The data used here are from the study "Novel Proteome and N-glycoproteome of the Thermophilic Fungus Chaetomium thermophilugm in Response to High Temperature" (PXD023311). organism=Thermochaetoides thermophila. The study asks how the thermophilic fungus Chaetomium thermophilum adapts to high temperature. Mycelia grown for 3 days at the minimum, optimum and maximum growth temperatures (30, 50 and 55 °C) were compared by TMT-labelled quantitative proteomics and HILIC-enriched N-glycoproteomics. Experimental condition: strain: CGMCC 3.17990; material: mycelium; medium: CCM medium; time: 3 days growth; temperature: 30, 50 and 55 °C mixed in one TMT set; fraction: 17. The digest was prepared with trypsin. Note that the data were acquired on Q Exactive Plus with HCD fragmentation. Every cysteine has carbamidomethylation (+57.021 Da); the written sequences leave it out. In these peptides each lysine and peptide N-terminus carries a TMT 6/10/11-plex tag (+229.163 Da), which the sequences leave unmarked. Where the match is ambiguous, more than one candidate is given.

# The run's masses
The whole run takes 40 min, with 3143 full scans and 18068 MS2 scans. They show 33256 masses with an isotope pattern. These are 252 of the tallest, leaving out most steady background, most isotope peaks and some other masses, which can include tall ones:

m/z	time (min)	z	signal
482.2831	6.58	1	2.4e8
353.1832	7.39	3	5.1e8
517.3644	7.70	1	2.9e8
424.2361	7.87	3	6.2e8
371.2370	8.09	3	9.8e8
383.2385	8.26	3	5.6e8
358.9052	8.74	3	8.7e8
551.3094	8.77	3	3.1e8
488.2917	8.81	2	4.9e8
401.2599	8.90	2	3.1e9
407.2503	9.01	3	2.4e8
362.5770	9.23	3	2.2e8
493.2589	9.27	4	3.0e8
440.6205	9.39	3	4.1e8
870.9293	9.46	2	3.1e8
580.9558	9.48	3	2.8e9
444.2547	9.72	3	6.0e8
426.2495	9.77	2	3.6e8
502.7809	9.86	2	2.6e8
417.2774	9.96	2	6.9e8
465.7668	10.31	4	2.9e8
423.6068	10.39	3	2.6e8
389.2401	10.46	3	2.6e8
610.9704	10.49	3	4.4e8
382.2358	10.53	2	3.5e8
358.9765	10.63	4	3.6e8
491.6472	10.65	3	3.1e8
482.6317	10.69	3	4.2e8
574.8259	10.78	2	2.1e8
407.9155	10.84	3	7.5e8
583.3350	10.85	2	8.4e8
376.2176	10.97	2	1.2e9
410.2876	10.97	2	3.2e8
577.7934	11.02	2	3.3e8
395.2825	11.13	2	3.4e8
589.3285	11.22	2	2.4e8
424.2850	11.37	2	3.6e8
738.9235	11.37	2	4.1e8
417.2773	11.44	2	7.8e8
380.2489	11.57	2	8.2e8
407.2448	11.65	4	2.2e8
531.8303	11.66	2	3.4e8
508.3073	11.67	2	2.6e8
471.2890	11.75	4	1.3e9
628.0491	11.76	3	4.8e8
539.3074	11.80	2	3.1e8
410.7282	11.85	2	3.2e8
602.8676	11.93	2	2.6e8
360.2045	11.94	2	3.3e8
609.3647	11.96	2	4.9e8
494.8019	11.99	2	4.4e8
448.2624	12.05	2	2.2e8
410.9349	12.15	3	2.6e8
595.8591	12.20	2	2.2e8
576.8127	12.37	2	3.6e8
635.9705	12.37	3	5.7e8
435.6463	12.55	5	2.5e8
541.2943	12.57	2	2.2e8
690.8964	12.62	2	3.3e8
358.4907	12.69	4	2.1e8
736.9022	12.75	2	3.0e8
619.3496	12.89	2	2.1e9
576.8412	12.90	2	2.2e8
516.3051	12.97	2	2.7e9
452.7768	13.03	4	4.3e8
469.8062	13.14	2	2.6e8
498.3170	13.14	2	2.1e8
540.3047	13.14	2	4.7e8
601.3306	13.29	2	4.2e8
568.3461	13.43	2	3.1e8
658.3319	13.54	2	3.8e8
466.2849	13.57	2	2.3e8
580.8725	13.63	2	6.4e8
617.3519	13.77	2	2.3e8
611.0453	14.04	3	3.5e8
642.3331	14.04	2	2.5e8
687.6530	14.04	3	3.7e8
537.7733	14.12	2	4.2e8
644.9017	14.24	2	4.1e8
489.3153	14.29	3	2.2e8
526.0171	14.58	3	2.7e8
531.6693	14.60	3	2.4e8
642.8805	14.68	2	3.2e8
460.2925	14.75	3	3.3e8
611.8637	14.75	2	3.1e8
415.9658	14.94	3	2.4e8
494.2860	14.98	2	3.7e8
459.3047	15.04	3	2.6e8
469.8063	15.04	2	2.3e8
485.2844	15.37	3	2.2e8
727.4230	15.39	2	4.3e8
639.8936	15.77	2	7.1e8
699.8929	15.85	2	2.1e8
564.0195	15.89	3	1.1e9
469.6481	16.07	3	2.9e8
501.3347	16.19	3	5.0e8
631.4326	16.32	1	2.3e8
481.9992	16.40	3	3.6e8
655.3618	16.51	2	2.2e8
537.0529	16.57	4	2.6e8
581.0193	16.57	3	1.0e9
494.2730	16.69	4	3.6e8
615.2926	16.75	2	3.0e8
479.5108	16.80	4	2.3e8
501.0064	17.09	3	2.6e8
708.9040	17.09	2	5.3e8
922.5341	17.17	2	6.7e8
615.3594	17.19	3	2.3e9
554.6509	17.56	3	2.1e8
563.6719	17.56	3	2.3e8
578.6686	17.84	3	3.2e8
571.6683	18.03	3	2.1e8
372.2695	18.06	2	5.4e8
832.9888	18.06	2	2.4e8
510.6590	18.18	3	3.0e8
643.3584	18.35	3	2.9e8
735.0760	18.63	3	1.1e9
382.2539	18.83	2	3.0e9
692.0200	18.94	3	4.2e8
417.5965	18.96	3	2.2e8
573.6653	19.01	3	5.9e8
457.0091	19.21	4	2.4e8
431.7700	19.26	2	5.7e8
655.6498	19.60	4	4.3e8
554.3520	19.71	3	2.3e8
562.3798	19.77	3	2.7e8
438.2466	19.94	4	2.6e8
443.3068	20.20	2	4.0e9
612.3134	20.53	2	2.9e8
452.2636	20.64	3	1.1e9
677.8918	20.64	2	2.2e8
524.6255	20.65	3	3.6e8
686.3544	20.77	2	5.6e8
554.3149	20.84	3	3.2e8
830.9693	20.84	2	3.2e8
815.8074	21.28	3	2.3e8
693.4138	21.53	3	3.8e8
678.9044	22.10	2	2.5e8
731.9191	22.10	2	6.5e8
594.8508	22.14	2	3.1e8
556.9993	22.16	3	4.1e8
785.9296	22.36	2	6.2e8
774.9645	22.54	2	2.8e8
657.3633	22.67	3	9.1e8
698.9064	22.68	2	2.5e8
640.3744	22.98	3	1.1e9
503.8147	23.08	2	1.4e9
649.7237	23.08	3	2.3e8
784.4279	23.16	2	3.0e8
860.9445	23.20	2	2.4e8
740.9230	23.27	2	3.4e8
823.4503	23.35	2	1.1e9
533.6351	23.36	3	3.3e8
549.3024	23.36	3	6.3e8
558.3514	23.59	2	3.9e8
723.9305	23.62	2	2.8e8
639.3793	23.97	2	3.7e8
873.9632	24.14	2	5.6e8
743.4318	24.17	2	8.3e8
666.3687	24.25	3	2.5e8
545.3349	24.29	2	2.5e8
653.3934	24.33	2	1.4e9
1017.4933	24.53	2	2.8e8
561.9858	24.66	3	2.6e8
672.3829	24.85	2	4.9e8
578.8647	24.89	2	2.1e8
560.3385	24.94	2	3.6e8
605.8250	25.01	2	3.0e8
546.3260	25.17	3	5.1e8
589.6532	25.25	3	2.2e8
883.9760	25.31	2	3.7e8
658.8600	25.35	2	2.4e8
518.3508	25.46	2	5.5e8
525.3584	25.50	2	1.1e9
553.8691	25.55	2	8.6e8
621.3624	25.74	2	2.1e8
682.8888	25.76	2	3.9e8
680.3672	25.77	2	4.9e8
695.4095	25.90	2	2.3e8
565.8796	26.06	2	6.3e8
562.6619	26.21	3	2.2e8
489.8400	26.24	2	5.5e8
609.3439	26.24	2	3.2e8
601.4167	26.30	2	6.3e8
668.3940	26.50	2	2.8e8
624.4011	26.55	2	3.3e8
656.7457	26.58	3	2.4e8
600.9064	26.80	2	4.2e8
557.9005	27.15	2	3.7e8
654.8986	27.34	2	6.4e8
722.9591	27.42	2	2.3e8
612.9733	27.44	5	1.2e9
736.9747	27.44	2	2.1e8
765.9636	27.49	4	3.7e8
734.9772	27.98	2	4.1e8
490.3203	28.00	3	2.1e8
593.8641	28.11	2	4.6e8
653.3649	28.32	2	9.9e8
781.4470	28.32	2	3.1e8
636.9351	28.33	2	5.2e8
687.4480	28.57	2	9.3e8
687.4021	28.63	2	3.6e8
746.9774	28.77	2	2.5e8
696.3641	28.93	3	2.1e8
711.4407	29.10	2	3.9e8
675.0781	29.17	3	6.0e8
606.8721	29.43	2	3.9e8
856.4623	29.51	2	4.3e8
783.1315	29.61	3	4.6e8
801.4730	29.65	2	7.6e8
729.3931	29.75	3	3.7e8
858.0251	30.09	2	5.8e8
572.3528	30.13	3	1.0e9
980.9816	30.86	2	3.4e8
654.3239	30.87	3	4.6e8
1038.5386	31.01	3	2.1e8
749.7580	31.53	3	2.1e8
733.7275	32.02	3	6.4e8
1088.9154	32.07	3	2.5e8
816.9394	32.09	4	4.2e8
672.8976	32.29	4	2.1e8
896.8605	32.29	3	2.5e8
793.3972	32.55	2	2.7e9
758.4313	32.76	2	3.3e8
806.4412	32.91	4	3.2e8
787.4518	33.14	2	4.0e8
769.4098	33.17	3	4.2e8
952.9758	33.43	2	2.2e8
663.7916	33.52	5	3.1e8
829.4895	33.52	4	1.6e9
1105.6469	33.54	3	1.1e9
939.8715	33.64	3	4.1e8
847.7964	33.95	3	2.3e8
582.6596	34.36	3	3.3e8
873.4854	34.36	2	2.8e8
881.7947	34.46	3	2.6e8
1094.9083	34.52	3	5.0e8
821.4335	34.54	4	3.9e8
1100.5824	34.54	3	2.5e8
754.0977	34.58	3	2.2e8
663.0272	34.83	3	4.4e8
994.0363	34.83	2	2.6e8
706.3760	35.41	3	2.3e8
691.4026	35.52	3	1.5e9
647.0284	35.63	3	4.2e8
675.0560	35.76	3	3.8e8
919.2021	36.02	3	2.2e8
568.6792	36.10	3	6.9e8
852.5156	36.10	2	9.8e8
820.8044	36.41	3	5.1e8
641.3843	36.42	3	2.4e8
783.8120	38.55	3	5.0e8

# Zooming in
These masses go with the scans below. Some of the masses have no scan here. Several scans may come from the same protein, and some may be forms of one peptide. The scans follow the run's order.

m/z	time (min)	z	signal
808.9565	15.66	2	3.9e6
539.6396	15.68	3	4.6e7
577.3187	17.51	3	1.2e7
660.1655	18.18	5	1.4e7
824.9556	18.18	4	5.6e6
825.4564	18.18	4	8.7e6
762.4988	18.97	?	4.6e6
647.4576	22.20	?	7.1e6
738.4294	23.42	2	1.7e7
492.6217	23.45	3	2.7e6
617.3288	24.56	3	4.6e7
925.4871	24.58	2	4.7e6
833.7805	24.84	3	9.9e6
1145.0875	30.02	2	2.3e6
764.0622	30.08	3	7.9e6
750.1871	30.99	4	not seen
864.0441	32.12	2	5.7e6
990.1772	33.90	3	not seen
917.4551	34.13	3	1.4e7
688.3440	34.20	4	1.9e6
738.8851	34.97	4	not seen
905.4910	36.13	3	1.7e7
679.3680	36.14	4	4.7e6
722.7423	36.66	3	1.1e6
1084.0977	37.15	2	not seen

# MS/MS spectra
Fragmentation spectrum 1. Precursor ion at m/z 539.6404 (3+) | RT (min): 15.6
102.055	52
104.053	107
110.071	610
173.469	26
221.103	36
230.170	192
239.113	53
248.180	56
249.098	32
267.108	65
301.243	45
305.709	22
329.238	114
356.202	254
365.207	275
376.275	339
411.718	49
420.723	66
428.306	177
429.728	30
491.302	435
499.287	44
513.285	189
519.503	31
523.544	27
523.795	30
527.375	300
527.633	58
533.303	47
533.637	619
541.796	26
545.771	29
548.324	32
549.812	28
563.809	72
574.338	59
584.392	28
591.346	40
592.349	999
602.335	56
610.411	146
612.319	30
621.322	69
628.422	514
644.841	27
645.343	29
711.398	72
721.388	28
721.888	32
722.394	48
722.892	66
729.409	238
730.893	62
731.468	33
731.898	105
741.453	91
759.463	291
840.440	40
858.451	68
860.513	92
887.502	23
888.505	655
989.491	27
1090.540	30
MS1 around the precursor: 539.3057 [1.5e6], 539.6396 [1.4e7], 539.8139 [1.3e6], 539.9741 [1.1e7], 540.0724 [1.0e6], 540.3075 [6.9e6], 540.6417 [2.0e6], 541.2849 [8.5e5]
Ion assignments: 102.06 -> imm(E), 104.05 -> imm(M), 110.07 -> imm(H), 221.10 -> internal-HT-H2O, 230.17 -> tag ion, 239.11 -> internal-HT, 249.10 -> internal-EH-H2O, 267.11 -> internal-EH, 301.24 -> a1+, 329.24 -> b1+, 356.20 -> y4-H2O++, 365.21 -> y4++, 376.28 -> y1+, 420.72 -> y5-H2O++, 428.31 -> b2+, 429.73 -> y5++, 491.30 -> y2+, 513.29 -> b7++, 527.38 -> b3+, 533.64 -> precursor-H2O+++, 545.77 -> y7++, 563.81 -> b8++, 574.34 -> y3-H2O+, 592.35 -> y3+, 610.41 -> b4-H2O+, 612.32 -> b9-H2O++, 621.32 -> b9++, 628.42 -> b4+, 644.84 -> y9++, 645.34 -> y9++ M+1, 711.40 -> y4-H2O+, 729.41 -> y4+, 731.47 -> a5+, 741.45 -> b5-H2O+, 759.46 -> b5+, 840.44 -> y5-H2O+, 858.45 -> y5+, 860.51 -> a6+, 888.51 -> b6+, 989.49 -> y6+, 1090.54 -> y7+
Ranked matches:
- VVVTMEHTDK (99%)

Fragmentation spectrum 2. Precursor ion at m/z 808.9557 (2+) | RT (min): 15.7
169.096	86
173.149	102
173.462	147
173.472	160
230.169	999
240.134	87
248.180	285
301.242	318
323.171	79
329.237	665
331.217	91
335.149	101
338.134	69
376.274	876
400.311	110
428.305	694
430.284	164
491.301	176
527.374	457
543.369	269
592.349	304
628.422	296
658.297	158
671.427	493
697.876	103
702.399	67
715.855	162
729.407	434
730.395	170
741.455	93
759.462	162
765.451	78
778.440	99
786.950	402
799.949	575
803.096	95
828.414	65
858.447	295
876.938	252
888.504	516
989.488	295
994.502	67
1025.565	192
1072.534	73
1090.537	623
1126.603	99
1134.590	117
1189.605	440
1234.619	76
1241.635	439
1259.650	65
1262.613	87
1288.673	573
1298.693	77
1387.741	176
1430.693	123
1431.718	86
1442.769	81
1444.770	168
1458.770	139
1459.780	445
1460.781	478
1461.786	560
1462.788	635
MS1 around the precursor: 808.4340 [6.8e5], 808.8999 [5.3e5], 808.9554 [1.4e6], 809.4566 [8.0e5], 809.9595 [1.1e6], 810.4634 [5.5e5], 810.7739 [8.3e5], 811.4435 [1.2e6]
Same neutral mass as scan 1, at another charge and at about the same time. The peaks in common include that scan's b6+, y1+, y2+, y3+, y4+, y5+, y6+ and y7+.
Ion assignments: 230.17 -> tag ion, 301.24 -> a1+, 329.24 -> b1+, 376.27 -> y1+, 400.31 -> a2+, 428.31 -> b2+, 491.30 -> y2+, 527.37 -> b3+, 592.35 -> y3+, 628.42 -> b4+, 729.41 -> y4+, 741.46 -> b5-H2O+, 759.46 -> b5+, 799.95 -> precursor-H2O++, 858.45 -> y5+, 888.50 -> b6+, 989.49 -> y6+, 1025.57 -> b7+, 1072.53 -> y7-H2O+, 1090.54 -> y7+, 1126.60 -> b8+, 1189.61 -> y8+, 1241.64 -> b9+, 1288.67 -> y9+
Ranked matches:
- VVVTMEHTDK (99%)

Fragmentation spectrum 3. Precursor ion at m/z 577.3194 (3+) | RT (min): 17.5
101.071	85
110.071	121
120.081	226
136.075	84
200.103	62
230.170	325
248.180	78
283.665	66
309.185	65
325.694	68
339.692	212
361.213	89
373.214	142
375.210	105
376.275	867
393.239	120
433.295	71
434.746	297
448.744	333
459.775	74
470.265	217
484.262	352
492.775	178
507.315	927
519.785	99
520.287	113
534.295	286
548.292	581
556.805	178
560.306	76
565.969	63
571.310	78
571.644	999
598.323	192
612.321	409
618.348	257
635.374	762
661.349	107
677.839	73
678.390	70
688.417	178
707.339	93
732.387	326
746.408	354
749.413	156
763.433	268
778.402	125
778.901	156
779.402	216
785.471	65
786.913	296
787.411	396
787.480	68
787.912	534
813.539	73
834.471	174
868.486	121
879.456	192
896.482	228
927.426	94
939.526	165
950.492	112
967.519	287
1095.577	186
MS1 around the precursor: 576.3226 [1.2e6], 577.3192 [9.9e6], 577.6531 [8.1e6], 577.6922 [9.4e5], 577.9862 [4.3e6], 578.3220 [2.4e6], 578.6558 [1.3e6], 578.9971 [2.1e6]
Ion assignments: 101.07 -> imm(Q), 120.08 -> imm(F), 136.08 -> imm(Y), 200.10 -> internal-AQ, 230.17 -> tag ion, 339.69 -> b3++, 375.21 -> b4++, 376.28 -> y1+, 448.74 -> b5++, 484.26 -> b6++, 507.32 -> y2+, 548.29 -> b7++, 571.31 -> precursor-H2O+++, 571.64 -> precursor-NH3+++, 612.32 -> b8++, 618.35 -> y3-NH3+, 635.37 -> y3+, 661.35 -> b3-NH3+, 677.84 -> b9++, 732.39 -> b4-NH3+, 746.41 -> y4-NH3+, 749.41 -> b4+, 763.43 -> y4+, 834.47 -> y5+, 868.49 -> a5+, 879.46 -> b5-NH3+, 896.48 -> b5+, 939.53 -> a6+, 950.49 -> b6-NH3+, 967.52 -> b6+, 1095.58 -> b7+
Ranked matches:
- RYEAFAQQMK (99%)

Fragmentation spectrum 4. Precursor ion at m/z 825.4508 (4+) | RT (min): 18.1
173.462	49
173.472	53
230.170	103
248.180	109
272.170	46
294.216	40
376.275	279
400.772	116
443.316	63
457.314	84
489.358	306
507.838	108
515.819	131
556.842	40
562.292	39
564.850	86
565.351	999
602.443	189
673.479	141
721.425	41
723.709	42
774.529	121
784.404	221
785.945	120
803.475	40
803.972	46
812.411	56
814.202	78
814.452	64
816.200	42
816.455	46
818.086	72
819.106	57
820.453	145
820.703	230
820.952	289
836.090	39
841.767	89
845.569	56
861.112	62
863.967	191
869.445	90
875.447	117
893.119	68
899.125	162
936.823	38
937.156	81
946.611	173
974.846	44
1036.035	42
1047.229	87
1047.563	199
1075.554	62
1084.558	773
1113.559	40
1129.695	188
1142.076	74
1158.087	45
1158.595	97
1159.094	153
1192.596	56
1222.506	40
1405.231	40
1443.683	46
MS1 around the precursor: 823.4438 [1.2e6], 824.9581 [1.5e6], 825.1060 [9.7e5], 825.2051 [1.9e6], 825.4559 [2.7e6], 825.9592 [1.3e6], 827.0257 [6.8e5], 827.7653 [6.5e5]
Ion assignments: 230.17 -> tag ion, 294.22 -> b1++, 376.28 -> y1+, 400.77 -> b3++, 457.31 -> b4++, 489.36 -> y2+, 507.84 -> b5++, 556.84 -> b6-NH3++, 565.35 -> b6++, 602.44 -> y3+, 673.48 -> y4+, 721.43 -> b10++, 774.53 -> y5+, 784.40 -> b17+++, 785.95 -> b11++, 818.09 -> b18+++, 820.45 -> precursor-H2O++++, 820.70 -> precursor-NH3++++, 820.95 -> precursor-NH3++++ M+1, 841.77 -> b19+++, 845.57 -> y6+, 863.97 -> y13++, 875.45 -> b20+++, 899.13 -> b21+++, 936.82 -> b22+++, 937.16 -> b22+++ M+1, 946.61 -> y7+, 1036.04 -> y17++, 1075.55 -> y18-H2O++, 1084.56 -> y18++, 1129.70 -> b6+, 1142.08 -> y19++, 1192.60 -> y20++
Ranked matches:
- KVNLTDPSGAEHREENDTATAILK picked at isotope +2 (90%)

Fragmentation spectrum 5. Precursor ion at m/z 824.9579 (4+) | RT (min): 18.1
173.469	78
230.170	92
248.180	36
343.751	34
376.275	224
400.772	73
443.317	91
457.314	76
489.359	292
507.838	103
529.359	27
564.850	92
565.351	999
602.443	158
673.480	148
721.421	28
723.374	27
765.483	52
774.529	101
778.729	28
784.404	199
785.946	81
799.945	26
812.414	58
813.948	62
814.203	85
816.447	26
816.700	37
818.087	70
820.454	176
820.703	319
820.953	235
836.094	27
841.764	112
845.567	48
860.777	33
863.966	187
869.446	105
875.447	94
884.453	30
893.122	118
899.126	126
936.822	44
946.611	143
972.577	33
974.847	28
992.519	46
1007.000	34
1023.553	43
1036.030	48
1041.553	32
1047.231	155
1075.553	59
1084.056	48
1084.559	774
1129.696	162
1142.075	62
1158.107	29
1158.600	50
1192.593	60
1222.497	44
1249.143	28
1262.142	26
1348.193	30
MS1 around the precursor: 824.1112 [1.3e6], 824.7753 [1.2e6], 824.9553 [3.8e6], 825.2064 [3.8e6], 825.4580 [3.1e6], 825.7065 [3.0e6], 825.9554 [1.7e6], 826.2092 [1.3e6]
Ion assignments: 230.17 -> tag ion, 343.75 -> b2++, 376.28 -> y1+, 400.77 -> b3++, 457.31 -> b4++, 489.36 -> y2+, 507.84 -> b5++, 565.35 -> b6++, 602.44 -> y3+, 673.48 -> y4+, 721.42 -> b10++, 723.37 -> y18+++, 774.53 -> y5+, 784.40 -> b17+++, 785.95 -> b11++, 818.09 -> b18+++, 820.45 -> precursor-H2O++++, 820.70 -> precursor-NH3++++, 820.95 -> precursor-NH3++++ M+1, 841.76 -> b19+++, 845.57 -> y6+, 863.97 -> y13++, 875.45 -> b20+++, 899.13 -> b21+++, 936.82 -> b22+++, 946.61 -> y7+, 992.52 -> y16++, 1036.03 -> y17++, 1075.55 -> y18-H2O++, 1084.56 -> y18++, 1129.70 -> b6+, 1142.08 -> y19++, 1192.59 -> y20++, 1249.14 -> y21++, 1262.14 -> b19++, 1348.19 -> b21++
Ranked matches:
- KVNLTDPSGAEHREENDTATAILK (99%)

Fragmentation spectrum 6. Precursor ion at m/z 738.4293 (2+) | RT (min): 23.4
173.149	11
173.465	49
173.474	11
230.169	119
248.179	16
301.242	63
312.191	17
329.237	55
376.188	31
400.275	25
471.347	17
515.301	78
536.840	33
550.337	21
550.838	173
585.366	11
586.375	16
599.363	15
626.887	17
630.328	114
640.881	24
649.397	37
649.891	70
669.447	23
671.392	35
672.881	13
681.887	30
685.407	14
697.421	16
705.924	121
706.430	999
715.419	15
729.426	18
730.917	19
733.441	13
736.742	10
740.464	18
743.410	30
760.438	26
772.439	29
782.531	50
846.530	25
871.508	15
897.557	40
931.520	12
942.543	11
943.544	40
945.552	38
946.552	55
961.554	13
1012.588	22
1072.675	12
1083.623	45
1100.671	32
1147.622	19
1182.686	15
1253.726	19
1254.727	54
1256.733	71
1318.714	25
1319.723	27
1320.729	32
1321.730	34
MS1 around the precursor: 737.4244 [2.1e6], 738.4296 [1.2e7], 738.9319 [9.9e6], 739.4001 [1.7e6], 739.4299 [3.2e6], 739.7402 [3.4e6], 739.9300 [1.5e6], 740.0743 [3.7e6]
Ion assignments: 230.17 -> tag ion, 301.24 -> a1+, 312.19 -> y3-CH4SO+, 329.24 -> b1+, 376.19 -> y3+, 400.28 -> b2+, 515.30 -> b3+, 550.84 -> b6++, 586.38 -> internal-DLK, 599.36 -> b7++, 630.33 -> b4+, 669.45 -> y4-CH4SO+, 672.88 -> b8++, 706.43 -> precursor-CH4SO++, 715.42 -> a5+, 729.43 -> precursor-H2O++, 733.44 -> y4+, 743.41 -> b5+, 782.53 -> y5-CH4SO+, 846.53 -> y5+, 897.56 -> y6-CH4SO+, 943.54 -> y6-H2O+, 961.55 -> y6+, 1012.59 -> y7-CH4SO+, 1072.68 -> a6+, 1083.62 -> y8-CH4SO+, 1100.67 -> b6+, 1147.62 -> y8+
Ranked matches:
- VADDLKPM[+15.9949]L (99%)

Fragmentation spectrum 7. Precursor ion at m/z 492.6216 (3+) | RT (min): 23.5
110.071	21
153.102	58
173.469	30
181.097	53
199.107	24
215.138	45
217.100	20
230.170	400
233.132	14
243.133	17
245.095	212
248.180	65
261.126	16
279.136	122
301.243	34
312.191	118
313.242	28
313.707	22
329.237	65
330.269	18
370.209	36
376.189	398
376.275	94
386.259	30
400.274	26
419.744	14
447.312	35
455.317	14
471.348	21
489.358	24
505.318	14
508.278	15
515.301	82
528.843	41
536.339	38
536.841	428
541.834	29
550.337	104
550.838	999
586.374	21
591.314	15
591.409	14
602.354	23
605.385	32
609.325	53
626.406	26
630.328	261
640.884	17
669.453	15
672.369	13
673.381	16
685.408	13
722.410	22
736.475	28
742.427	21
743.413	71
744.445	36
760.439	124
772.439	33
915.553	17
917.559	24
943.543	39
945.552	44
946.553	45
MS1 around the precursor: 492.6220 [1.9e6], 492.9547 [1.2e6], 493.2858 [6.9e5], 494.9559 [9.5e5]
The same neutral mass as scan 6, at another charge and at about the same time. The peaks in common include scan 6's b1+, b2+, b3+, b4+, b5+, b6++ and y3+.
Ion assignments: 215.14 -> y2-CH4SO+, 217.10 -> internal-PM[+15.9949]-CO, 230.17 -> tag ion, 245.10 -> internal-PM[+15.9949], 261.13 -> y2-H2O+, 279.14 -> y2+, 301.24 -> a1+, 312.19 -> y3-CH4SO+, 329.24 -> b1+, 376.19 -> y3+, 400.27 -> b2+, 455.32 -> internal-KP, 471.35 -> internal-LK, 515.30 -> b3+, 541.83 -> b6-H2O++, 550.84 -> b6++, 586.37 -> internal-DLK, 602.35 -> internal-KPM[+15.9949], 630.33 -> b4+, 743.41 -> b5+, 943.54 -> y6-H2O+
Ranked matches:
- VADDLKPM[+15.9949]L (99%)

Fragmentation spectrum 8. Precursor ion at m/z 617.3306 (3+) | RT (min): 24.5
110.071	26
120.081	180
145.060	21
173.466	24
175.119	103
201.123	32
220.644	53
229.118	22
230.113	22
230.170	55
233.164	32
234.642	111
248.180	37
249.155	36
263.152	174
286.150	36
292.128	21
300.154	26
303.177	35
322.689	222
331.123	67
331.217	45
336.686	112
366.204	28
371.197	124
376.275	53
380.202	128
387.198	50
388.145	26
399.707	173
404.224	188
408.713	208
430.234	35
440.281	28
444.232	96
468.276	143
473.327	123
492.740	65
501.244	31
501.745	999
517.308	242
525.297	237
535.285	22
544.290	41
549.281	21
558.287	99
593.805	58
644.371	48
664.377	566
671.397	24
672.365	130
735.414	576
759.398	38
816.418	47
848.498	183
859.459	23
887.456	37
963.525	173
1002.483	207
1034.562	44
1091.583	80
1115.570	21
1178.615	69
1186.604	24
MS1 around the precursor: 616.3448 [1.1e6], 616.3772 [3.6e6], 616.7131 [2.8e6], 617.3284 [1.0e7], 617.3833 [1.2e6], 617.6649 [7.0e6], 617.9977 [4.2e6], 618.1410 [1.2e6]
Ion assignments: 110.07 -> imm(H), 120.08 -> imm(F), 145.06 -> internal-SG, 175.12 -> y1+, 201.12 -> internal-DL-CO, 229.12 -> internal-DL, 230.11 -> internal-TQ, 230.17 -> tag ion, 234.64 -> b2++, 263.15 -> b3++, 286.15 -> y2-NH3+, 292.13 -> internal-GFS, 300.15 -> internal-ADL, 303.18 -> y2+, 331.12 -> internal-SGAD, 331.22 -> b1+, 336.69 -> b4++, 371.20 -> b5-H2O++, 380.20 -> b5++, 387.20 -> y3-NH3+, 399.71 -> b6-H2O++, 404.22 -> y3+, 408.71 -> b6++, 440.28 -> a2+, 444.23 -> b7++, 468.28 -> b2+, 492.74 -> b8-H2O++, 501.75 -> b8++, 517.31 -> y4+, 525.30 -> b3+, 549.28 -> b9-H2O++, 558.29 -> b9++, 593.81 -> b10++, 644.37 -> a4+, 664.38 -> y5+, 672.37 -> b4+, 735.41 -> y6+, 759.40 -> b5+, 816.42 -> b6+, 848.50 -> y7+, 859.46 -> a7+, 887.46 -> b7+, 963.53 -> y8+, 1002.48 -> b8+, 1034.56 -> y9+, 1091.58 -> y10+, 1115.57 -> b9+, 1178.62 -> y11+, 1186.60 -> b10+
Ranked matches:
- THGFSGADLAFITQR (99%)

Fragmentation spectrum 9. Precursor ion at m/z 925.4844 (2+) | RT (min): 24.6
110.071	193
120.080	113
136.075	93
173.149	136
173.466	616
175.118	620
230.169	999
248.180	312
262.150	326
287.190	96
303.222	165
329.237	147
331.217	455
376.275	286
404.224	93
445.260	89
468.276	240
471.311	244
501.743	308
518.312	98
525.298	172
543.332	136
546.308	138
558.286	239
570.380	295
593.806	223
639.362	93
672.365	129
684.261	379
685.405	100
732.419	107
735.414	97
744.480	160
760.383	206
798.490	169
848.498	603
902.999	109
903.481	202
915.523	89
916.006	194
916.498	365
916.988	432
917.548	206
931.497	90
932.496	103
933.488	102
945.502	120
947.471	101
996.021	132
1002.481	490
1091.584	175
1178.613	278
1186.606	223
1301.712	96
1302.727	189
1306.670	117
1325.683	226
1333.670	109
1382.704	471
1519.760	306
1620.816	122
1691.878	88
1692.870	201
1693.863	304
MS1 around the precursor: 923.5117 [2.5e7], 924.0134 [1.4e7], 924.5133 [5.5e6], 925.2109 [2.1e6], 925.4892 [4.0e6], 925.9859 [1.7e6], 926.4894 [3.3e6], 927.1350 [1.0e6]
The same neutral mass as scan 8, at another charge and at about the same time. Recurring here: that scan's b10+, b10++, y1+, y3+, y6+, y7+, y10+ and y11+.
Ion assignments: 110.07 -> imm(H), 120.08 -> imm(F), 175.12 -> y1+, 230.17 -> tag ion, 303.22 -> a1+, 331.22 -> b1+, 404.22 -> y3+, 468.28 -> b2+, 501.74 -> b8++, 525.30 -> b3+, 558.29 -> b9++, 593.81 -> b10++, 672.37 -> b4+, 735.41 -> y6+, 760.38 -> y14++, 848.50 -> y7+, 1002.48 -> b8+, 1091.58 -> y10+, 1178.61 -> y11+, 1186.61 -> b10+, 1325.68 -> y12+, 1333.67 -> b11+, 1382.70 -> y13+, 1519.76 -> y14+
Ranked matches:
- THGFSGADLAFITQR (90%)

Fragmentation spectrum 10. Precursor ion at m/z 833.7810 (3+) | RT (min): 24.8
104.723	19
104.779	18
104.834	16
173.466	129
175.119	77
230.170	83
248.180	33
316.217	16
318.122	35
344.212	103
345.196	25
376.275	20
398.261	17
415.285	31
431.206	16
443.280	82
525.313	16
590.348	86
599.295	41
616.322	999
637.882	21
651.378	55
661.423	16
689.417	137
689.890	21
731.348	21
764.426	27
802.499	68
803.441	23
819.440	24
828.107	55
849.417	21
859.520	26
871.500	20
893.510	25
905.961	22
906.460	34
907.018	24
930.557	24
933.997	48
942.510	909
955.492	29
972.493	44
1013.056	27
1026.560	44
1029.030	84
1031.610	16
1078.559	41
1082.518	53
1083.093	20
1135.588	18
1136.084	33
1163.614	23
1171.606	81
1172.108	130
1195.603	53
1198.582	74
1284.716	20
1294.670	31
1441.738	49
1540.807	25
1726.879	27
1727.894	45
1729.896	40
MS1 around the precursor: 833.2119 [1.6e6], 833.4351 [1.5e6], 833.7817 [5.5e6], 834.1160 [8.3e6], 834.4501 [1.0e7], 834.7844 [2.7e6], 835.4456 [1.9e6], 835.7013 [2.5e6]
Ion assignments: 175.12 -> y1+, 230.17 -> tag ion, 316.22 -> a1+, 318.12 -> y2-NH3+, 344.21 -> b1+, 415.29 -> a2+, 431.21 -> y3-NH3+, 443.28 -> b2+, 590.35 -> b3+, 599.30 -> y5-NH3+, 616.32 -> y5+, 651.38 -> b10++, 661.42 -> a4+, 689.42 -> b4+, 731.35 -> y6+, 764.43 -> b12++, 802.50 -> b5+, 828.11 -> precursor-NH3+++, 849.42 -> y15++, 859.52 -> b6+, 905.96 -> y16++, 906.46 -> y16++ M+1, 930.56 -> b7+, 934.00 -> b15-NH3++, 942.51 -> b15++, 955.49 -> y17++, 972.49 -> y8+, 1026.56 -> b17++, 1029.03 -> y18++, 1031.61 -> b8+, 1078.56 -> y19++, 1083.09 -> b18++, 1198.58 -> y10+, 1284.72 -> b10-NH3+
Ranked matches:
- NVFVIGATNRPEQLDPALCR (99%)

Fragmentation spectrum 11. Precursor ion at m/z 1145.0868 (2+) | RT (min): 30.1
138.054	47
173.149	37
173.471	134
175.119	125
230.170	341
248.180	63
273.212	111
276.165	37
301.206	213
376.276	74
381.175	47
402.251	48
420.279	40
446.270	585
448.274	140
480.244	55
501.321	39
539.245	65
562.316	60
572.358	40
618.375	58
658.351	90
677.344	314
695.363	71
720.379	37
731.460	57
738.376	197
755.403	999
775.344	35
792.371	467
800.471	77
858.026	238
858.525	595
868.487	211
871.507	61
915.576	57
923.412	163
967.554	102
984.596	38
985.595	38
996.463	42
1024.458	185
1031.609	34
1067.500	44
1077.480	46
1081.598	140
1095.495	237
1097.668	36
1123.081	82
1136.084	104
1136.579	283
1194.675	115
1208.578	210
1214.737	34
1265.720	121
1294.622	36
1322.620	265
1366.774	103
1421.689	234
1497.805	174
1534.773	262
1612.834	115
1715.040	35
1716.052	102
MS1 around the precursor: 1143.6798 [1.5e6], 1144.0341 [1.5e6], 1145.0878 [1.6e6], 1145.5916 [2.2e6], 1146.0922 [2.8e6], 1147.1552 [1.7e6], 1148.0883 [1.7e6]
Ion assignments: 175.12 -> y1+, 230.17 -> tag ion, 273.21 -> a1+, 276.17 -> y2+, 301.21 -> b1+, 381.18 -> internal-PPDA, 420.28 -> a2+, 446.27 -> y4+, 448.27 -> b2+, 480.24 -> internal-PPDAV, 562.32 -> b3+, 658.35 -> y6+, 677.34 -> b4+, 738.38 -> y7-NH3+, 755.40 -> y7+, 775.34 -> b5-NH3+, 792.37 -> b5+, 868.49 -> y8+, 923.41 -> b6+, 967.55 -> y9+, 996.46 -> a7+, 1024.46 -> b7+, 1067.50 -> a8+, 1077.48 -> b8-H2O+, 1081.60 -> y10+, 1095.50 -> b8+, 1136.08 -> precursor-H2O++, 1136.58 -> precursor-NH3++, 1194.68 -> y11+, 1208.58 -> b9+, 1265.72 -> y12+, 1294.62 -> a10+, 1322.62 -> b10+, 1366.77 -> y13+, 1421.69 -> b11+, 1497.81 -> y14+, 1534.77 -> b12+, 1612.83 -> y15+
Ranked matches:
- AFNDDMTALNVLPPDAVTR (99%)

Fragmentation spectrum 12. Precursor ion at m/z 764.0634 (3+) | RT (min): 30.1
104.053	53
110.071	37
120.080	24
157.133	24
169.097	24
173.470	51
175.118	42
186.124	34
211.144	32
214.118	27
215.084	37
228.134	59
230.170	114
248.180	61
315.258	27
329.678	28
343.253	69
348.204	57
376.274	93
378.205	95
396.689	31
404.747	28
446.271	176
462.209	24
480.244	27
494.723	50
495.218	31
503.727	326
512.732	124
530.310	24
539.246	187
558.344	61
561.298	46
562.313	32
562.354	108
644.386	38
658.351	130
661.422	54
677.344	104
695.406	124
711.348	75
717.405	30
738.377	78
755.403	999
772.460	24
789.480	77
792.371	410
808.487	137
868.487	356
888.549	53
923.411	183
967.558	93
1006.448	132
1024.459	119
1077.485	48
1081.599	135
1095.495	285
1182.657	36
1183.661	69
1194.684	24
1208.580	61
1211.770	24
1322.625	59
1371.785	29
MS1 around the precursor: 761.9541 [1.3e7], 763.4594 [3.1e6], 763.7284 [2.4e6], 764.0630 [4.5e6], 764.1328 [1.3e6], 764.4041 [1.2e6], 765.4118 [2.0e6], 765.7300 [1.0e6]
Ion assignments: 104.05 -> imm(M), 120.08 -> imm(F), 175.12 -> y1+, 186.12 -> internal-NV-CO, 211.14 -> internal-LP, 214.12 -> internal-NV, 228.13 -> internal-LN, 230.17 -> tag ion, 329.68 -> y6++, 378.21 -> y7++, 446.27 -> y4+, 480.24 -> internal-PPDAV, 561.30 -> y5+, 562.31 -> b3+, 658.35 -> y6+, 677.34 -> b4+, 738.38 -> y7-NH3+, 755.40 -> y7+, 792.37 -> b5+, 868.49 -> y8+, 923.41 -> b6+, 967.56 -> y9+, 1006.45 -> b7-H2O+, 1024.46 -> b7+, 1077.49 -> b8-H2O+, 1081.60 -> y10+, 1095.50 -> b8+, 1194.68 -> y11+, 1208.58 -> b9+, 1322.63 -> b10+
Ranked matches:
- AFNDDMTALNVLPPDAVTR picked at isotope +1 (99%)

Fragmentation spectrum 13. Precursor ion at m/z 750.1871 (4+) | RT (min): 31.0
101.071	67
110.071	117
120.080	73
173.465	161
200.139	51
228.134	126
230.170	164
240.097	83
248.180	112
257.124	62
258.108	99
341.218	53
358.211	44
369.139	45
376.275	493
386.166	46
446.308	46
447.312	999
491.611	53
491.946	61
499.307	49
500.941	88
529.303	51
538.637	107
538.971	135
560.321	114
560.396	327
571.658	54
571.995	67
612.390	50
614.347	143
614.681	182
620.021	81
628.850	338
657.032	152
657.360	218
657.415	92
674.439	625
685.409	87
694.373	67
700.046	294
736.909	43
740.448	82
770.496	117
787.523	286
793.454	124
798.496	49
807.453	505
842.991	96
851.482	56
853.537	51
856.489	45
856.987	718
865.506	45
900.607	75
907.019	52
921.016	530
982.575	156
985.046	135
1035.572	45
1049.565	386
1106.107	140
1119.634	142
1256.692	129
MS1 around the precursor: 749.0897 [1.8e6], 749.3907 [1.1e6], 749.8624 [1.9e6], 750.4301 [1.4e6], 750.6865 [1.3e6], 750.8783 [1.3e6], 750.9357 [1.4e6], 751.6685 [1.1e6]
Ion assignments: 101.07 -> imm(Q), 110.07 -> imm(H), 120.08 -> imm(F), 200.14 -> internal-VQ-CO, 228.13 -> internal-VQ, 230.17 -> tag ion, 240.10 -> internal-QE-H2O, 257.12 -> internal-QQ, 258.11 -> internal-QE, 341.22 -> internal-LVQ, 358.21 -> internal-PFL, 376.28 -> y1+, 386.17 -> internal-QQE, 447.31 -> y2+, 499.31 -> b3+, 500.94 -> b11+++, 538.64 -> b12+++, 538.97 -> b12+++ M+1, 560.32 -> b8++, 560.40 -> y3+, 571.66 -> b13+++, 572.00 -> b13+++ M+1, 612.39 -> b4+, 614.35 -> b14+++, 614.68 -> b14+++ M+1, 628.85 -> b9++, 657.03 -> b15+++, 657.42 -> y4-NH3+, 674.44 -> y4+, 700.05 -> b16+++, 740.45 -> b5+, 770.50 -> y5-NH3+, 787.52 -> y5+, 807.45 -> b12++, 853.54 -> b6+, 856.99 -> b13++, 900.61 -> y6+, 921.02 -> b14++, 982.58 -> b7+, 985.05 -> b15++, 1049.57 -> b16++, 1106.11 -> b17++, 1119.63 -> b8+, 1256.69 -> b9+
Ranked matches:
- PATLQIEHHPFLVQQELLNLAK (99%)

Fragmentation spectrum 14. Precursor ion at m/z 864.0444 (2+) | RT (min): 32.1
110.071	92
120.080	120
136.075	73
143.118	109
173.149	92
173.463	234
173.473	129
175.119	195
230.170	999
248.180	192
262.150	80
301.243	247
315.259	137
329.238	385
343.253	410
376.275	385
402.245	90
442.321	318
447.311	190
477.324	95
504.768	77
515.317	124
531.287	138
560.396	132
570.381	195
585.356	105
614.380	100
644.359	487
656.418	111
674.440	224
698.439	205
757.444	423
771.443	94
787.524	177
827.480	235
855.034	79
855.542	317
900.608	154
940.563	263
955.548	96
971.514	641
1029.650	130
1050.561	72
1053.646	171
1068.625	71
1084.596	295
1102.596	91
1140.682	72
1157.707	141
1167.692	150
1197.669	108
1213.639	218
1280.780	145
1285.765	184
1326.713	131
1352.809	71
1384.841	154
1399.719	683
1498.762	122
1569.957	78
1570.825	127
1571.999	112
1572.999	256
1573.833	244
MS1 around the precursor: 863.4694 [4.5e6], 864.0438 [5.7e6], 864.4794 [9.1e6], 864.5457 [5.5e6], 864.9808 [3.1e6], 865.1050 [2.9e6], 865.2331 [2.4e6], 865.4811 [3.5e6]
Relative to scan 13, the neutral mass is about 1270.65 Da lighter. Recurring here: scan 13's y1+, y2+, y3+, y4+, y5+ and y6+.
Ion assignments: 230.17 -> tag ion, 315.26 -> a1+, 343.25 -> b1+, 376.28 -> y1+, 442.32 -> b2+, 447.31 -> y2+, 560.40 -> y3+, 570.38 -> b3+, 674.44 -> y4+, 698.44 -> b4+, 787.52 -> y5+, 827.48 -> b5+, 855.03 -> precursor-H2O++, 900.61 -> y6+, 940.56 -> b6+, 1029.65 -> y7+, 1053.65 -> b7+, 1140.68 -> y8-NH3+, 1157.71 -> y8+, 1167.69 -> b8+, 1280.78 -> b9+, 1285.77 -> y9+, 1384.84 -> y10+
Ranked matches:
- LVQQELLNLAK (99%)

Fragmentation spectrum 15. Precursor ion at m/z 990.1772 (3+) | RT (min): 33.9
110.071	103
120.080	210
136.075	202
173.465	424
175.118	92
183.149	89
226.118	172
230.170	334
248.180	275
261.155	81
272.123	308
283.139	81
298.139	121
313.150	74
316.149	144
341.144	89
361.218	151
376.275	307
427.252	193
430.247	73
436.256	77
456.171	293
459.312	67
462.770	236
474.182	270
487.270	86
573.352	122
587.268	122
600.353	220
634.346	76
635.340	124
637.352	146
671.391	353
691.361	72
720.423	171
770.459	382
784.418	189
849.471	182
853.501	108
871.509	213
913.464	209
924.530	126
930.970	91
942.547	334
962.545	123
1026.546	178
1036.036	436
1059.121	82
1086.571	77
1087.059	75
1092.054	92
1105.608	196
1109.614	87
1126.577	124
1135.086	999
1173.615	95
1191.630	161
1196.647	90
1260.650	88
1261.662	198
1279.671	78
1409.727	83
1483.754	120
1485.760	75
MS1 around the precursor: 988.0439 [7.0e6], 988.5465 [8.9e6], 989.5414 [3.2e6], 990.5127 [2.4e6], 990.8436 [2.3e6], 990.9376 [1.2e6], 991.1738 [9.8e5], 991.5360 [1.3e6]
Ion assignments: 120.08 -> imm(F), 136.08 -> imm(Y), 230.17 -> tag ion, 283.14 -> internal-GPQ, 313.15 -> internal-PQS, 376.28 -> y1+, 430.25 -> b2+, 459.31 -> y2-CH4SO+, 487.27 -> b3+, 573.35 -> y3-CH4SO+, 600.35 -> b4+, 637.35 -> y3+, 671.39 -> b5+, 720.42 -> y4-CH4SO+, 770.46 -> b6+, 784.42 -> y4+, 853.50 -> b7-H2O+, 871.51 -> b7+, 913.46 -> y5+, 924.53 -> b8-H2O+, 942.55 -> b8+, 962.55 -> y6-CH4SO+, 1026.55 -> y6+, 1105.61 -> b9+, 1109.61 -> y7-CH4SO+, 1173.62 -> y7+, 1196.65 -> y8-CH4SO+, 1260.65 -> y8+, 1261.66 -> b11-H2O+, 1279.67 -> b11+, 1483.75 -> b13+, 1485.76 -> y10+
Ranked matches:
- AEGIAVTAYSSFGPQSFLEFNM[+15.9949]K (99%)

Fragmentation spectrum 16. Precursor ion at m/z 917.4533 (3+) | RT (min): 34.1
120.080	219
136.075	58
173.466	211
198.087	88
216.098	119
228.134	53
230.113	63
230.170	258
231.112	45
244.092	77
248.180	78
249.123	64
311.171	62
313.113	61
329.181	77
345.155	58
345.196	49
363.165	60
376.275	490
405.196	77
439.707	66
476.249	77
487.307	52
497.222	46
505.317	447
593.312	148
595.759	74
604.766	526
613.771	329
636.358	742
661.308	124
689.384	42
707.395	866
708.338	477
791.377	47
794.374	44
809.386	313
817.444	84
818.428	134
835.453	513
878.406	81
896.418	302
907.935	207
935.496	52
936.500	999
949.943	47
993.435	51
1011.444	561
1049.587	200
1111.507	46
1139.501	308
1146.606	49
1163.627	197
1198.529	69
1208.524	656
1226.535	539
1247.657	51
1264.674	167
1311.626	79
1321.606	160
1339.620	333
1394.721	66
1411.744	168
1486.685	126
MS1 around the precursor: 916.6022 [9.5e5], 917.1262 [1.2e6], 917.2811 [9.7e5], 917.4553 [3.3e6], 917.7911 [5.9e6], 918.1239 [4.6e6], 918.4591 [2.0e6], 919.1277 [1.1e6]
Ion assignments: 120.08 -> imm(F), 198.09 -> internal-QS-H2O, 216.10 -> internal-QS, 228.13 -> internal-NL, 230.11 -> internal-TQ, 230.17 -> tag ion, 231.11 -> internal-TF-H2O, 244.09 -> internal-DQ, 249.12 -> internal-TF, 311.17 -> internal-QSI-H2O, 329.18 -> internal-QSI, 345.16 -> internal-FTN-H2O, 345.20 -> b1+, 363.17 -> internal-FTN, 376.28 -> y1+, 476.25 -> internal-QSIF, 487.31 -> y2-H2O+, 505.32 -> y2+, 593.31 -> b3+, 636.36 -> y3+, 689.38 -> y4-H2O+, 707.40 -> y4+, 708.34 -> b4+, 791.38 -> b5-H2O+, 809.39 -> b5+, 817.44 -> y5-H2O+, 818.43 -> y5-NH3+, 835.45 -> y5+, 878.41 -> b6-H2O+, 896.42 -> b6+, 936.50 -> y6+, 993.44 -> b7-H2O+, 1011.44 -> b7+, 1049.59 -> y7+, 1111.51 -> a8+, 1139.50 -> b8+, 1146.61 -> y8-NH3+, 1163.63 -> y8+, 1208.52 -> b9-H2O+, 1226.54 -> b9+, 1247.66 -> y9-NH3+, 1264.67 -> y9+, 1311.63 -> a10+, 1321.61 -> b10-H2O+, 1339.62 -> b10+, 1394.72 -> y10-NH3+, 1411.74 -> y10+, 1486.69 -> b11+
Ranked matches:
- DTFDTSDQSIFTNLTQAMEK (99%)

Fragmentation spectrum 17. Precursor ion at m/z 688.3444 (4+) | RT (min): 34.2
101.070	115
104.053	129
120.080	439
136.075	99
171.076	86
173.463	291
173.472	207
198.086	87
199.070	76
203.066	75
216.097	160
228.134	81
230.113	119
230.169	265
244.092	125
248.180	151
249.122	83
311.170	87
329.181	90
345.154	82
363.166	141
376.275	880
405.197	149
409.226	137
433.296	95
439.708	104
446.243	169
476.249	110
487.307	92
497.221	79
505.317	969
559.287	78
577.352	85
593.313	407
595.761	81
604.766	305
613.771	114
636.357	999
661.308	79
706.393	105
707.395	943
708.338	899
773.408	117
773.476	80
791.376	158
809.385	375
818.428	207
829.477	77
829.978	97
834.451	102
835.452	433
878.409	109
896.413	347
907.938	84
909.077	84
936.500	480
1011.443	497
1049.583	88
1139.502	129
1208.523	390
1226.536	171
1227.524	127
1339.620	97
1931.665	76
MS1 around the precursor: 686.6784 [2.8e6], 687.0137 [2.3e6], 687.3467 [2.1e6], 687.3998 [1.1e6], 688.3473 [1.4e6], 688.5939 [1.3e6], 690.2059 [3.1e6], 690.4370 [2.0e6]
Same neutral mass as scan 16, at another charge and at about the same time. Recurring here: scan 16's b10+, y1+, y2+, y3+, y4+, y5+, y6+ and y7+.
Ion assignments: 101.07 -> imm(Q), 104.05 -> imm(M), 120.08 -> imm(F), 198.09 -> internal-QS-H2O, 203.07 -> internal-SD, 216.10 -> internal-QS, 228.13 -> internal-NL, 230.11 -> internal-TQ, 230.17 -> tag ion, 244.09 -> internal-DQ, 249.12 -> internal-TF, 311.17 -> internal-QSI-H2O, 329.18 -> internal-QSI, 345.15 -> internal-FTN-H2O, 363.17 -> internal-FTN, 376.28 -> y1+, 409.23 -> y5-H2O++, 446.24 -> b2+, 476.25 -> internal-QSIF, 487.31 -> y2-H2O+, 505.32 -> y2+, 593.31 -> b3+, 636.36 -> y3+, 707.40 -> y4+, 708.34 -> b4+, 791.38 -> b5-H2O+, 809.39 -> b5+, 818.43 -> y5-NH3+, 835.45 -> y5+, 878.41 -> b6-H2O+, 896.41 -> b6+, 936.50 -> y6+, 1011.44 -> b7+, 1049.58 -> y7+, 1139.50 -> b8+, 1208.52 -> b9-H2O+, 1226.54 -> b9+, 1339.62 -> b10+
Ranked matches:
- DTFDTSDQSIFTNLTQAMEK (99%)

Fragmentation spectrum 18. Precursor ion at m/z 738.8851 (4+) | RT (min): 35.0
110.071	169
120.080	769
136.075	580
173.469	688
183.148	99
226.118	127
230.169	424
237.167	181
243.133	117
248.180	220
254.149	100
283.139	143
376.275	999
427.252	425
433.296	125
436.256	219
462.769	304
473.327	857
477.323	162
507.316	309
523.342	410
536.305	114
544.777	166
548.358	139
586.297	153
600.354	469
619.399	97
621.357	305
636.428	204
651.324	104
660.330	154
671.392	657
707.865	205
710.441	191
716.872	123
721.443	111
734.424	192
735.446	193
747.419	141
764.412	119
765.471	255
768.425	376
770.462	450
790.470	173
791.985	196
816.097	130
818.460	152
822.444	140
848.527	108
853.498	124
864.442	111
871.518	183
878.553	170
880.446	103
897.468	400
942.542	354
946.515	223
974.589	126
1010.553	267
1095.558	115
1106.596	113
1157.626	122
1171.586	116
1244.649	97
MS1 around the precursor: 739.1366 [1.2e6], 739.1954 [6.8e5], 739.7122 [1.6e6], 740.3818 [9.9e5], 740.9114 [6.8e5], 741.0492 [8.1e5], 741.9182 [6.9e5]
Against scan 15, the neutral mass is about 16.00 Da lighter. Shared peaks include that scan's b4+, b5+, b6+, b8+ and y1+. Shifted by that mass: that scan's y3+ to 621.36, y4+ to 768.43, y5+ to 897.47, y6+ to 1010.55, y7+ to 1157.63.
Ion assignments: 120.08 -> imm(F), 136.08 -> imm(Y), 226.12 -> internal-PQ, 230.17 -> tag ion, 243.13 -> internal-LE, 283.14 -> internal-GPQ, 376.28 -> y1+, 507.32 -> y2+, 600.35 -> b4+, 621.36 -> y3+, 671.39 -> b5+, 768.43 -> y4+, 770.46 -> b6+, 853.50 -> b7-H2O+, 880.45 -> y5-NH3+, 897.47 -> y5+, 942.54 -> b8+, 1010.55 -> y6+, 1157.63 -> y7+, 1244.65 -> y8+
Ranked matches:
- AEGIAVTAYSSFGPQSFLEFNMK (99%)

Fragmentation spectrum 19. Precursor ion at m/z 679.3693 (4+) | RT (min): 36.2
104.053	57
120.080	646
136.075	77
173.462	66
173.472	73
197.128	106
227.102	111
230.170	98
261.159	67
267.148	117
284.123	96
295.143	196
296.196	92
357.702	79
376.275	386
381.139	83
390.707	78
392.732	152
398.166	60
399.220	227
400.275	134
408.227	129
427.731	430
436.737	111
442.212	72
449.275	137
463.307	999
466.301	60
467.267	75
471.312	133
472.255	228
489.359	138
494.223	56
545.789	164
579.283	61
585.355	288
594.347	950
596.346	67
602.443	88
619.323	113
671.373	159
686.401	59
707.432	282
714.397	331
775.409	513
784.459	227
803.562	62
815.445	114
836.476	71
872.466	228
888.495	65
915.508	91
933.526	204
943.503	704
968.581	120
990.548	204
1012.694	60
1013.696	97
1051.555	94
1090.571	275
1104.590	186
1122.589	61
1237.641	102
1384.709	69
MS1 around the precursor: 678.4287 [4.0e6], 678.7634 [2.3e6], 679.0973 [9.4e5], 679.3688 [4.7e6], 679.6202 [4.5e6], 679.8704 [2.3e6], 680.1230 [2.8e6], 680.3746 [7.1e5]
Ion assignments: 104.05 -> imm(M), 120.08 -> imm(F), 227.10 -> internal-PE, 230.17 -> tag ion, 261.16 -> internal-FL, 267.15 -> internal-FF-CO, 284.12 -> internal-GPE, 295.14 -> internal-FF, 376.28 -> y1+, 398.17 -> internal-NGPE, 400.28 -> b2+, 408.23 -> internal-FFL, 442.21 -> internal-FFF, 463.31 -> y2+, 467.27 -> y6++, 471.31 -> b3+, 585.36 -> b4+, 594.35 -> y3+, 686.40 -> a5+, 707.43 -> y4+, 714.40 -> b5+, 815.45 -> b6+, 836.48 -> y5+, 872.47 -> b7+, 915.51 -> y6-H2O+, 933.53 -> y6+, 943.50 -> b8+, 990.55 -> y7+, 1090.57 -> b9+, 1104.59 -> y8+, 1122.59 -> y18++, 1237.64 -> b10+, 1384.71 -> b11+
Ranked matches:
- AVANETGAFFFLINGPEIMSK (99%)

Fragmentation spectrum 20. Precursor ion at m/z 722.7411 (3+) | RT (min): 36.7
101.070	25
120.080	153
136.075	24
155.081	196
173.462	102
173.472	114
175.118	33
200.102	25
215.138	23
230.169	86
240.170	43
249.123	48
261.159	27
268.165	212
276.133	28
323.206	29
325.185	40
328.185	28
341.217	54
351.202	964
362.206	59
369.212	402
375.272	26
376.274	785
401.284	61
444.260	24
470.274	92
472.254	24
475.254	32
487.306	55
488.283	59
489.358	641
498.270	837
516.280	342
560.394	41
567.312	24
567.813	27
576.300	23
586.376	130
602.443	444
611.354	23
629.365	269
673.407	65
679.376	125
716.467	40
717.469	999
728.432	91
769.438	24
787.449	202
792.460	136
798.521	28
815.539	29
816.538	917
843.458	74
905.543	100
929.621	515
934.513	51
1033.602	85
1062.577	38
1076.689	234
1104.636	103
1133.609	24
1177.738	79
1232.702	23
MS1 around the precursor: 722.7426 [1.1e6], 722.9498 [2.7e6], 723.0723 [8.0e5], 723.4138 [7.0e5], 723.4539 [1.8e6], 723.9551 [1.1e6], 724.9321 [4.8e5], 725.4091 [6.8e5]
Ion assignments: 101.07 -> imm(Q), 120.08 -> imm(F), 136.08 -> imm(Y), 175.12 -> y1+, 230.17 -> tag ion, 401.28 -> y3+, 487.31 -> b3+, 586.38 -> b4+, 673.41 -> b5+, 679.38 -> y5+, 769.44 -> b6-H2O+, 787.45 -> b6+, 792.46 -> y6+, 905.54 -> y7+, 934.51 -> b7+, 1033.60 -> y8+, 1062.58 -> b8+, 1104.64 -> y9+, 1133.61 -> b9+, 1232.70 -> y10+
Ranked matches:
- SIGVSNFQAQLLYDLLR (90%)

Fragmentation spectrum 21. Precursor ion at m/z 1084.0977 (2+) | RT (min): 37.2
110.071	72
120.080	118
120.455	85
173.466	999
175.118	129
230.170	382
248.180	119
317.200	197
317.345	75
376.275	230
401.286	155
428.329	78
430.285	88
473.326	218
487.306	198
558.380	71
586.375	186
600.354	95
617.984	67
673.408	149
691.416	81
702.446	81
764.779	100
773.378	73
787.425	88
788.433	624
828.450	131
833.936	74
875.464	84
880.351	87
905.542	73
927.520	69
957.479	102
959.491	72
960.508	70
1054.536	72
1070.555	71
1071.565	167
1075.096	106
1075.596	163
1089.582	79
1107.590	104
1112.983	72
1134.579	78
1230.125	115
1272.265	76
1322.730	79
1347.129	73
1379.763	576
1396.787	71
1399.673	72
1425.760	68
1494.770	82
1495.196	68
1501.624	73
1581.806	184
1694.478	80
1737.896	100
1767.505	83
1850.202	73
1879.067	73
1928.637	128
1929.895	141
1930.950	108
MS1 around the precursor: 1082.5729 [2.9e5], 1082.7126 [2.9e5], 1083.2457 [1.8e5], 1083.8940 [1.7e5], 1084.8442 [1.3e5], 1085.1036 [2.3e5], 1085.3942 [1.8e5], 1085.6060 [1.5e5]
Compared with scan 20, the neutral mass is about 0.98 Da heavier. Recurring here: scan 20's b3+, b4+, b5+, y1+, y3+ and y7+. Shifted by that mass: that scan's b6+ to 788.43.
Ion assignments: 120.08 -> imm(F), 175.12 -> y1+, 230.17 -> tag ion, 317.20 -> b1+, 401.29 -> y3+, 430.29 -> b2+, 487.31 -> b3+, 558.38 -> a4+, 586.38 -> b4+, 673.41 -> b5+, 788.43 -> b6+, 905.54 -> y7+, 1075.10 -> precursor-H2O++, 1075.60 -> precursor-NH3++, 1379.76 -> y11+, 1581.81 -> y13+, 1737.90 -> y15+
Ranked matches:
- SIGVSN[+0.9840]FQAQLLYDLLR (99%)

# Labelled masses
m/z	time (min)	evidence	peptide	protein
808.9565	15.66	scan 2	VVVTMEHTDK	Succinyl-CoA:3-ketoacid-coenzyme A transferase (G0S2K1)
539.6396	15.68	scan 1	VVVTMEHTDK	Succinyl-CoA:3-ketoacid-coenzyme A transferase (G0S2K1)
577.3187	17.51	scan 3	RYEAFAQQMK	Putative cell division control protein (G0S6Y2)
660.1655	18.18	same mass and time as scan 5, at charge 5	KVNLTDPSGAEHREENDTATAILK	Putative cell division control protein (G0S6Y2)
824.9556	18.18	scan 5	KVNLTDPSGAEHREENDTATAILK	Putative cell division control protein (G0S6Y2)
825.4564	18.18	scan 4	KVNLTDPSGAEHREENDTATAILK picked at isotope +2	Putative cell division control protein (G0S6Y2)
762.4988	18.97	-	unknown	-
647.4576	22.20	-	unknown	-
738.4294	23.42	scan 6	VADDLKPM[+15.9949]L	Succinyl-CoA:3-ketoacid-coenzyme A transferase (G0S2K1)
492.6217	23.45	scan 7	VADDLKPM[+15.9949]L	Succinyl-CoA:3-ketoacid-coenzyme A transferase (G0S2K1)
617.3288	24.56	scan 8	THGFSGADLAFITQR	Putative cell division control protein (G0S6Y2)
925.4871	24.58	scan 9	THGFSGADLAFITQR	Putative cell division control protein (G0S6Y2)
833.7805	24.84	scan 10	NVFVIGATNRPEQLDPALCR	Putative cell division control protein (G0S6Y2)
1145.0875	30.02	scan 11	AFNDDMTALNVLPPDAVTR	cysteine--tRNA ligase (G0SEM2)
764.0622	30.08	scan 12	AFNDDMTALNVLPPDAVTR picked at isotope +1	cysteine--tRNA ligase (G0SEM2)
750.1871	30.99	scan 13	PATLQIEHHPFLVQQELLNLAK	NAD(P)H-dependent D-xylose reductase-like protein (G0SCE7)
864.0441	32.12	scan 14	LVQQELLNLAK	NAD(P)H-dependent D-xylose reductase-like protein (G0SCE7)
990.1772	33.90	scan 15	AEGIAVTAYSSFGPQSFLEFNM[+15.9949]K	NAD(P)H-dependent D-xylose reductase-like protein (G0SCE7)
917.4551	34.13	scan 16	DTFDTSDQSIFTNLTQAMEK	cysteine--tRNA ligase (G0SEM2)
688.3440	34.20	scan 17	DTFDTSDQSIFTNLTQAMEK	cysteine--tRNA ligase (G0SEM2)
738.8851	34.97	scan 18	AEGIAVTAYSSFGPQSFLEFNMK	NAD(P)H-dependent D-xylose reductase-like protein (G0SCE7)
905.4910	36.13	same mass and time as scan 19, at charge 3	AVANETGAFFFLINGPEIMSK	Putative cell division control protein (G0S6Y2)
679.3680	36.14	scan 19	AVANETGAFFFLINGPEIMSK	Putative cell division control protein (G0S6Y2)
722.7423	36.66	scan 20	SIGVSNFQAQLLYDLLR	NAD(P)H-dependent D-xylose reductase-like protein (G0SCE7)
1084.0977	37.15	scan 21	SIGVSN[+0.9840]FQAQLLYDLLR	NAD(P)H-dependent D-xylose reductase-like protein (G0SCE7)

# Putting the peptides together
- Scans 1, 2, 6 and 7: 2 peptides of Succinyl-CoA:3-ketoacid-coenzyme A transferase (CTHT_0017510, G0S2K1, Chaetomium thermophilum). These scans cover residues 444-453 and 515-523 of its 523 residues.
- Scans 3, 4, 5, 8, 9, 10 and 19: 5 peptides of Putative cell division control protein (CTHT_0027280, G0S6Y2, Chaetomium thermophilum). These scans cover residues 11-34, 273-293, 633-652, 696-710 and 772-781 of its 819 residues.
- Scans 11, 12, 16 and 17: 2 peptides of cysteine--tRNA ligase (CTHT_0064250, G0SEM2, Chaetomium thermophilum). These scans cover residues 303-341 of its 907 residues.
- Scans 13, 14, 15, 18, 20 and 21: 4 peptides of NAD(P)H-dependent D-xylose reductase-like protein (CTHT_0056950, G0SCE7, Chaetomium thermophilum). These scans cover residues 165-181 and 187-231 of its 325 residues.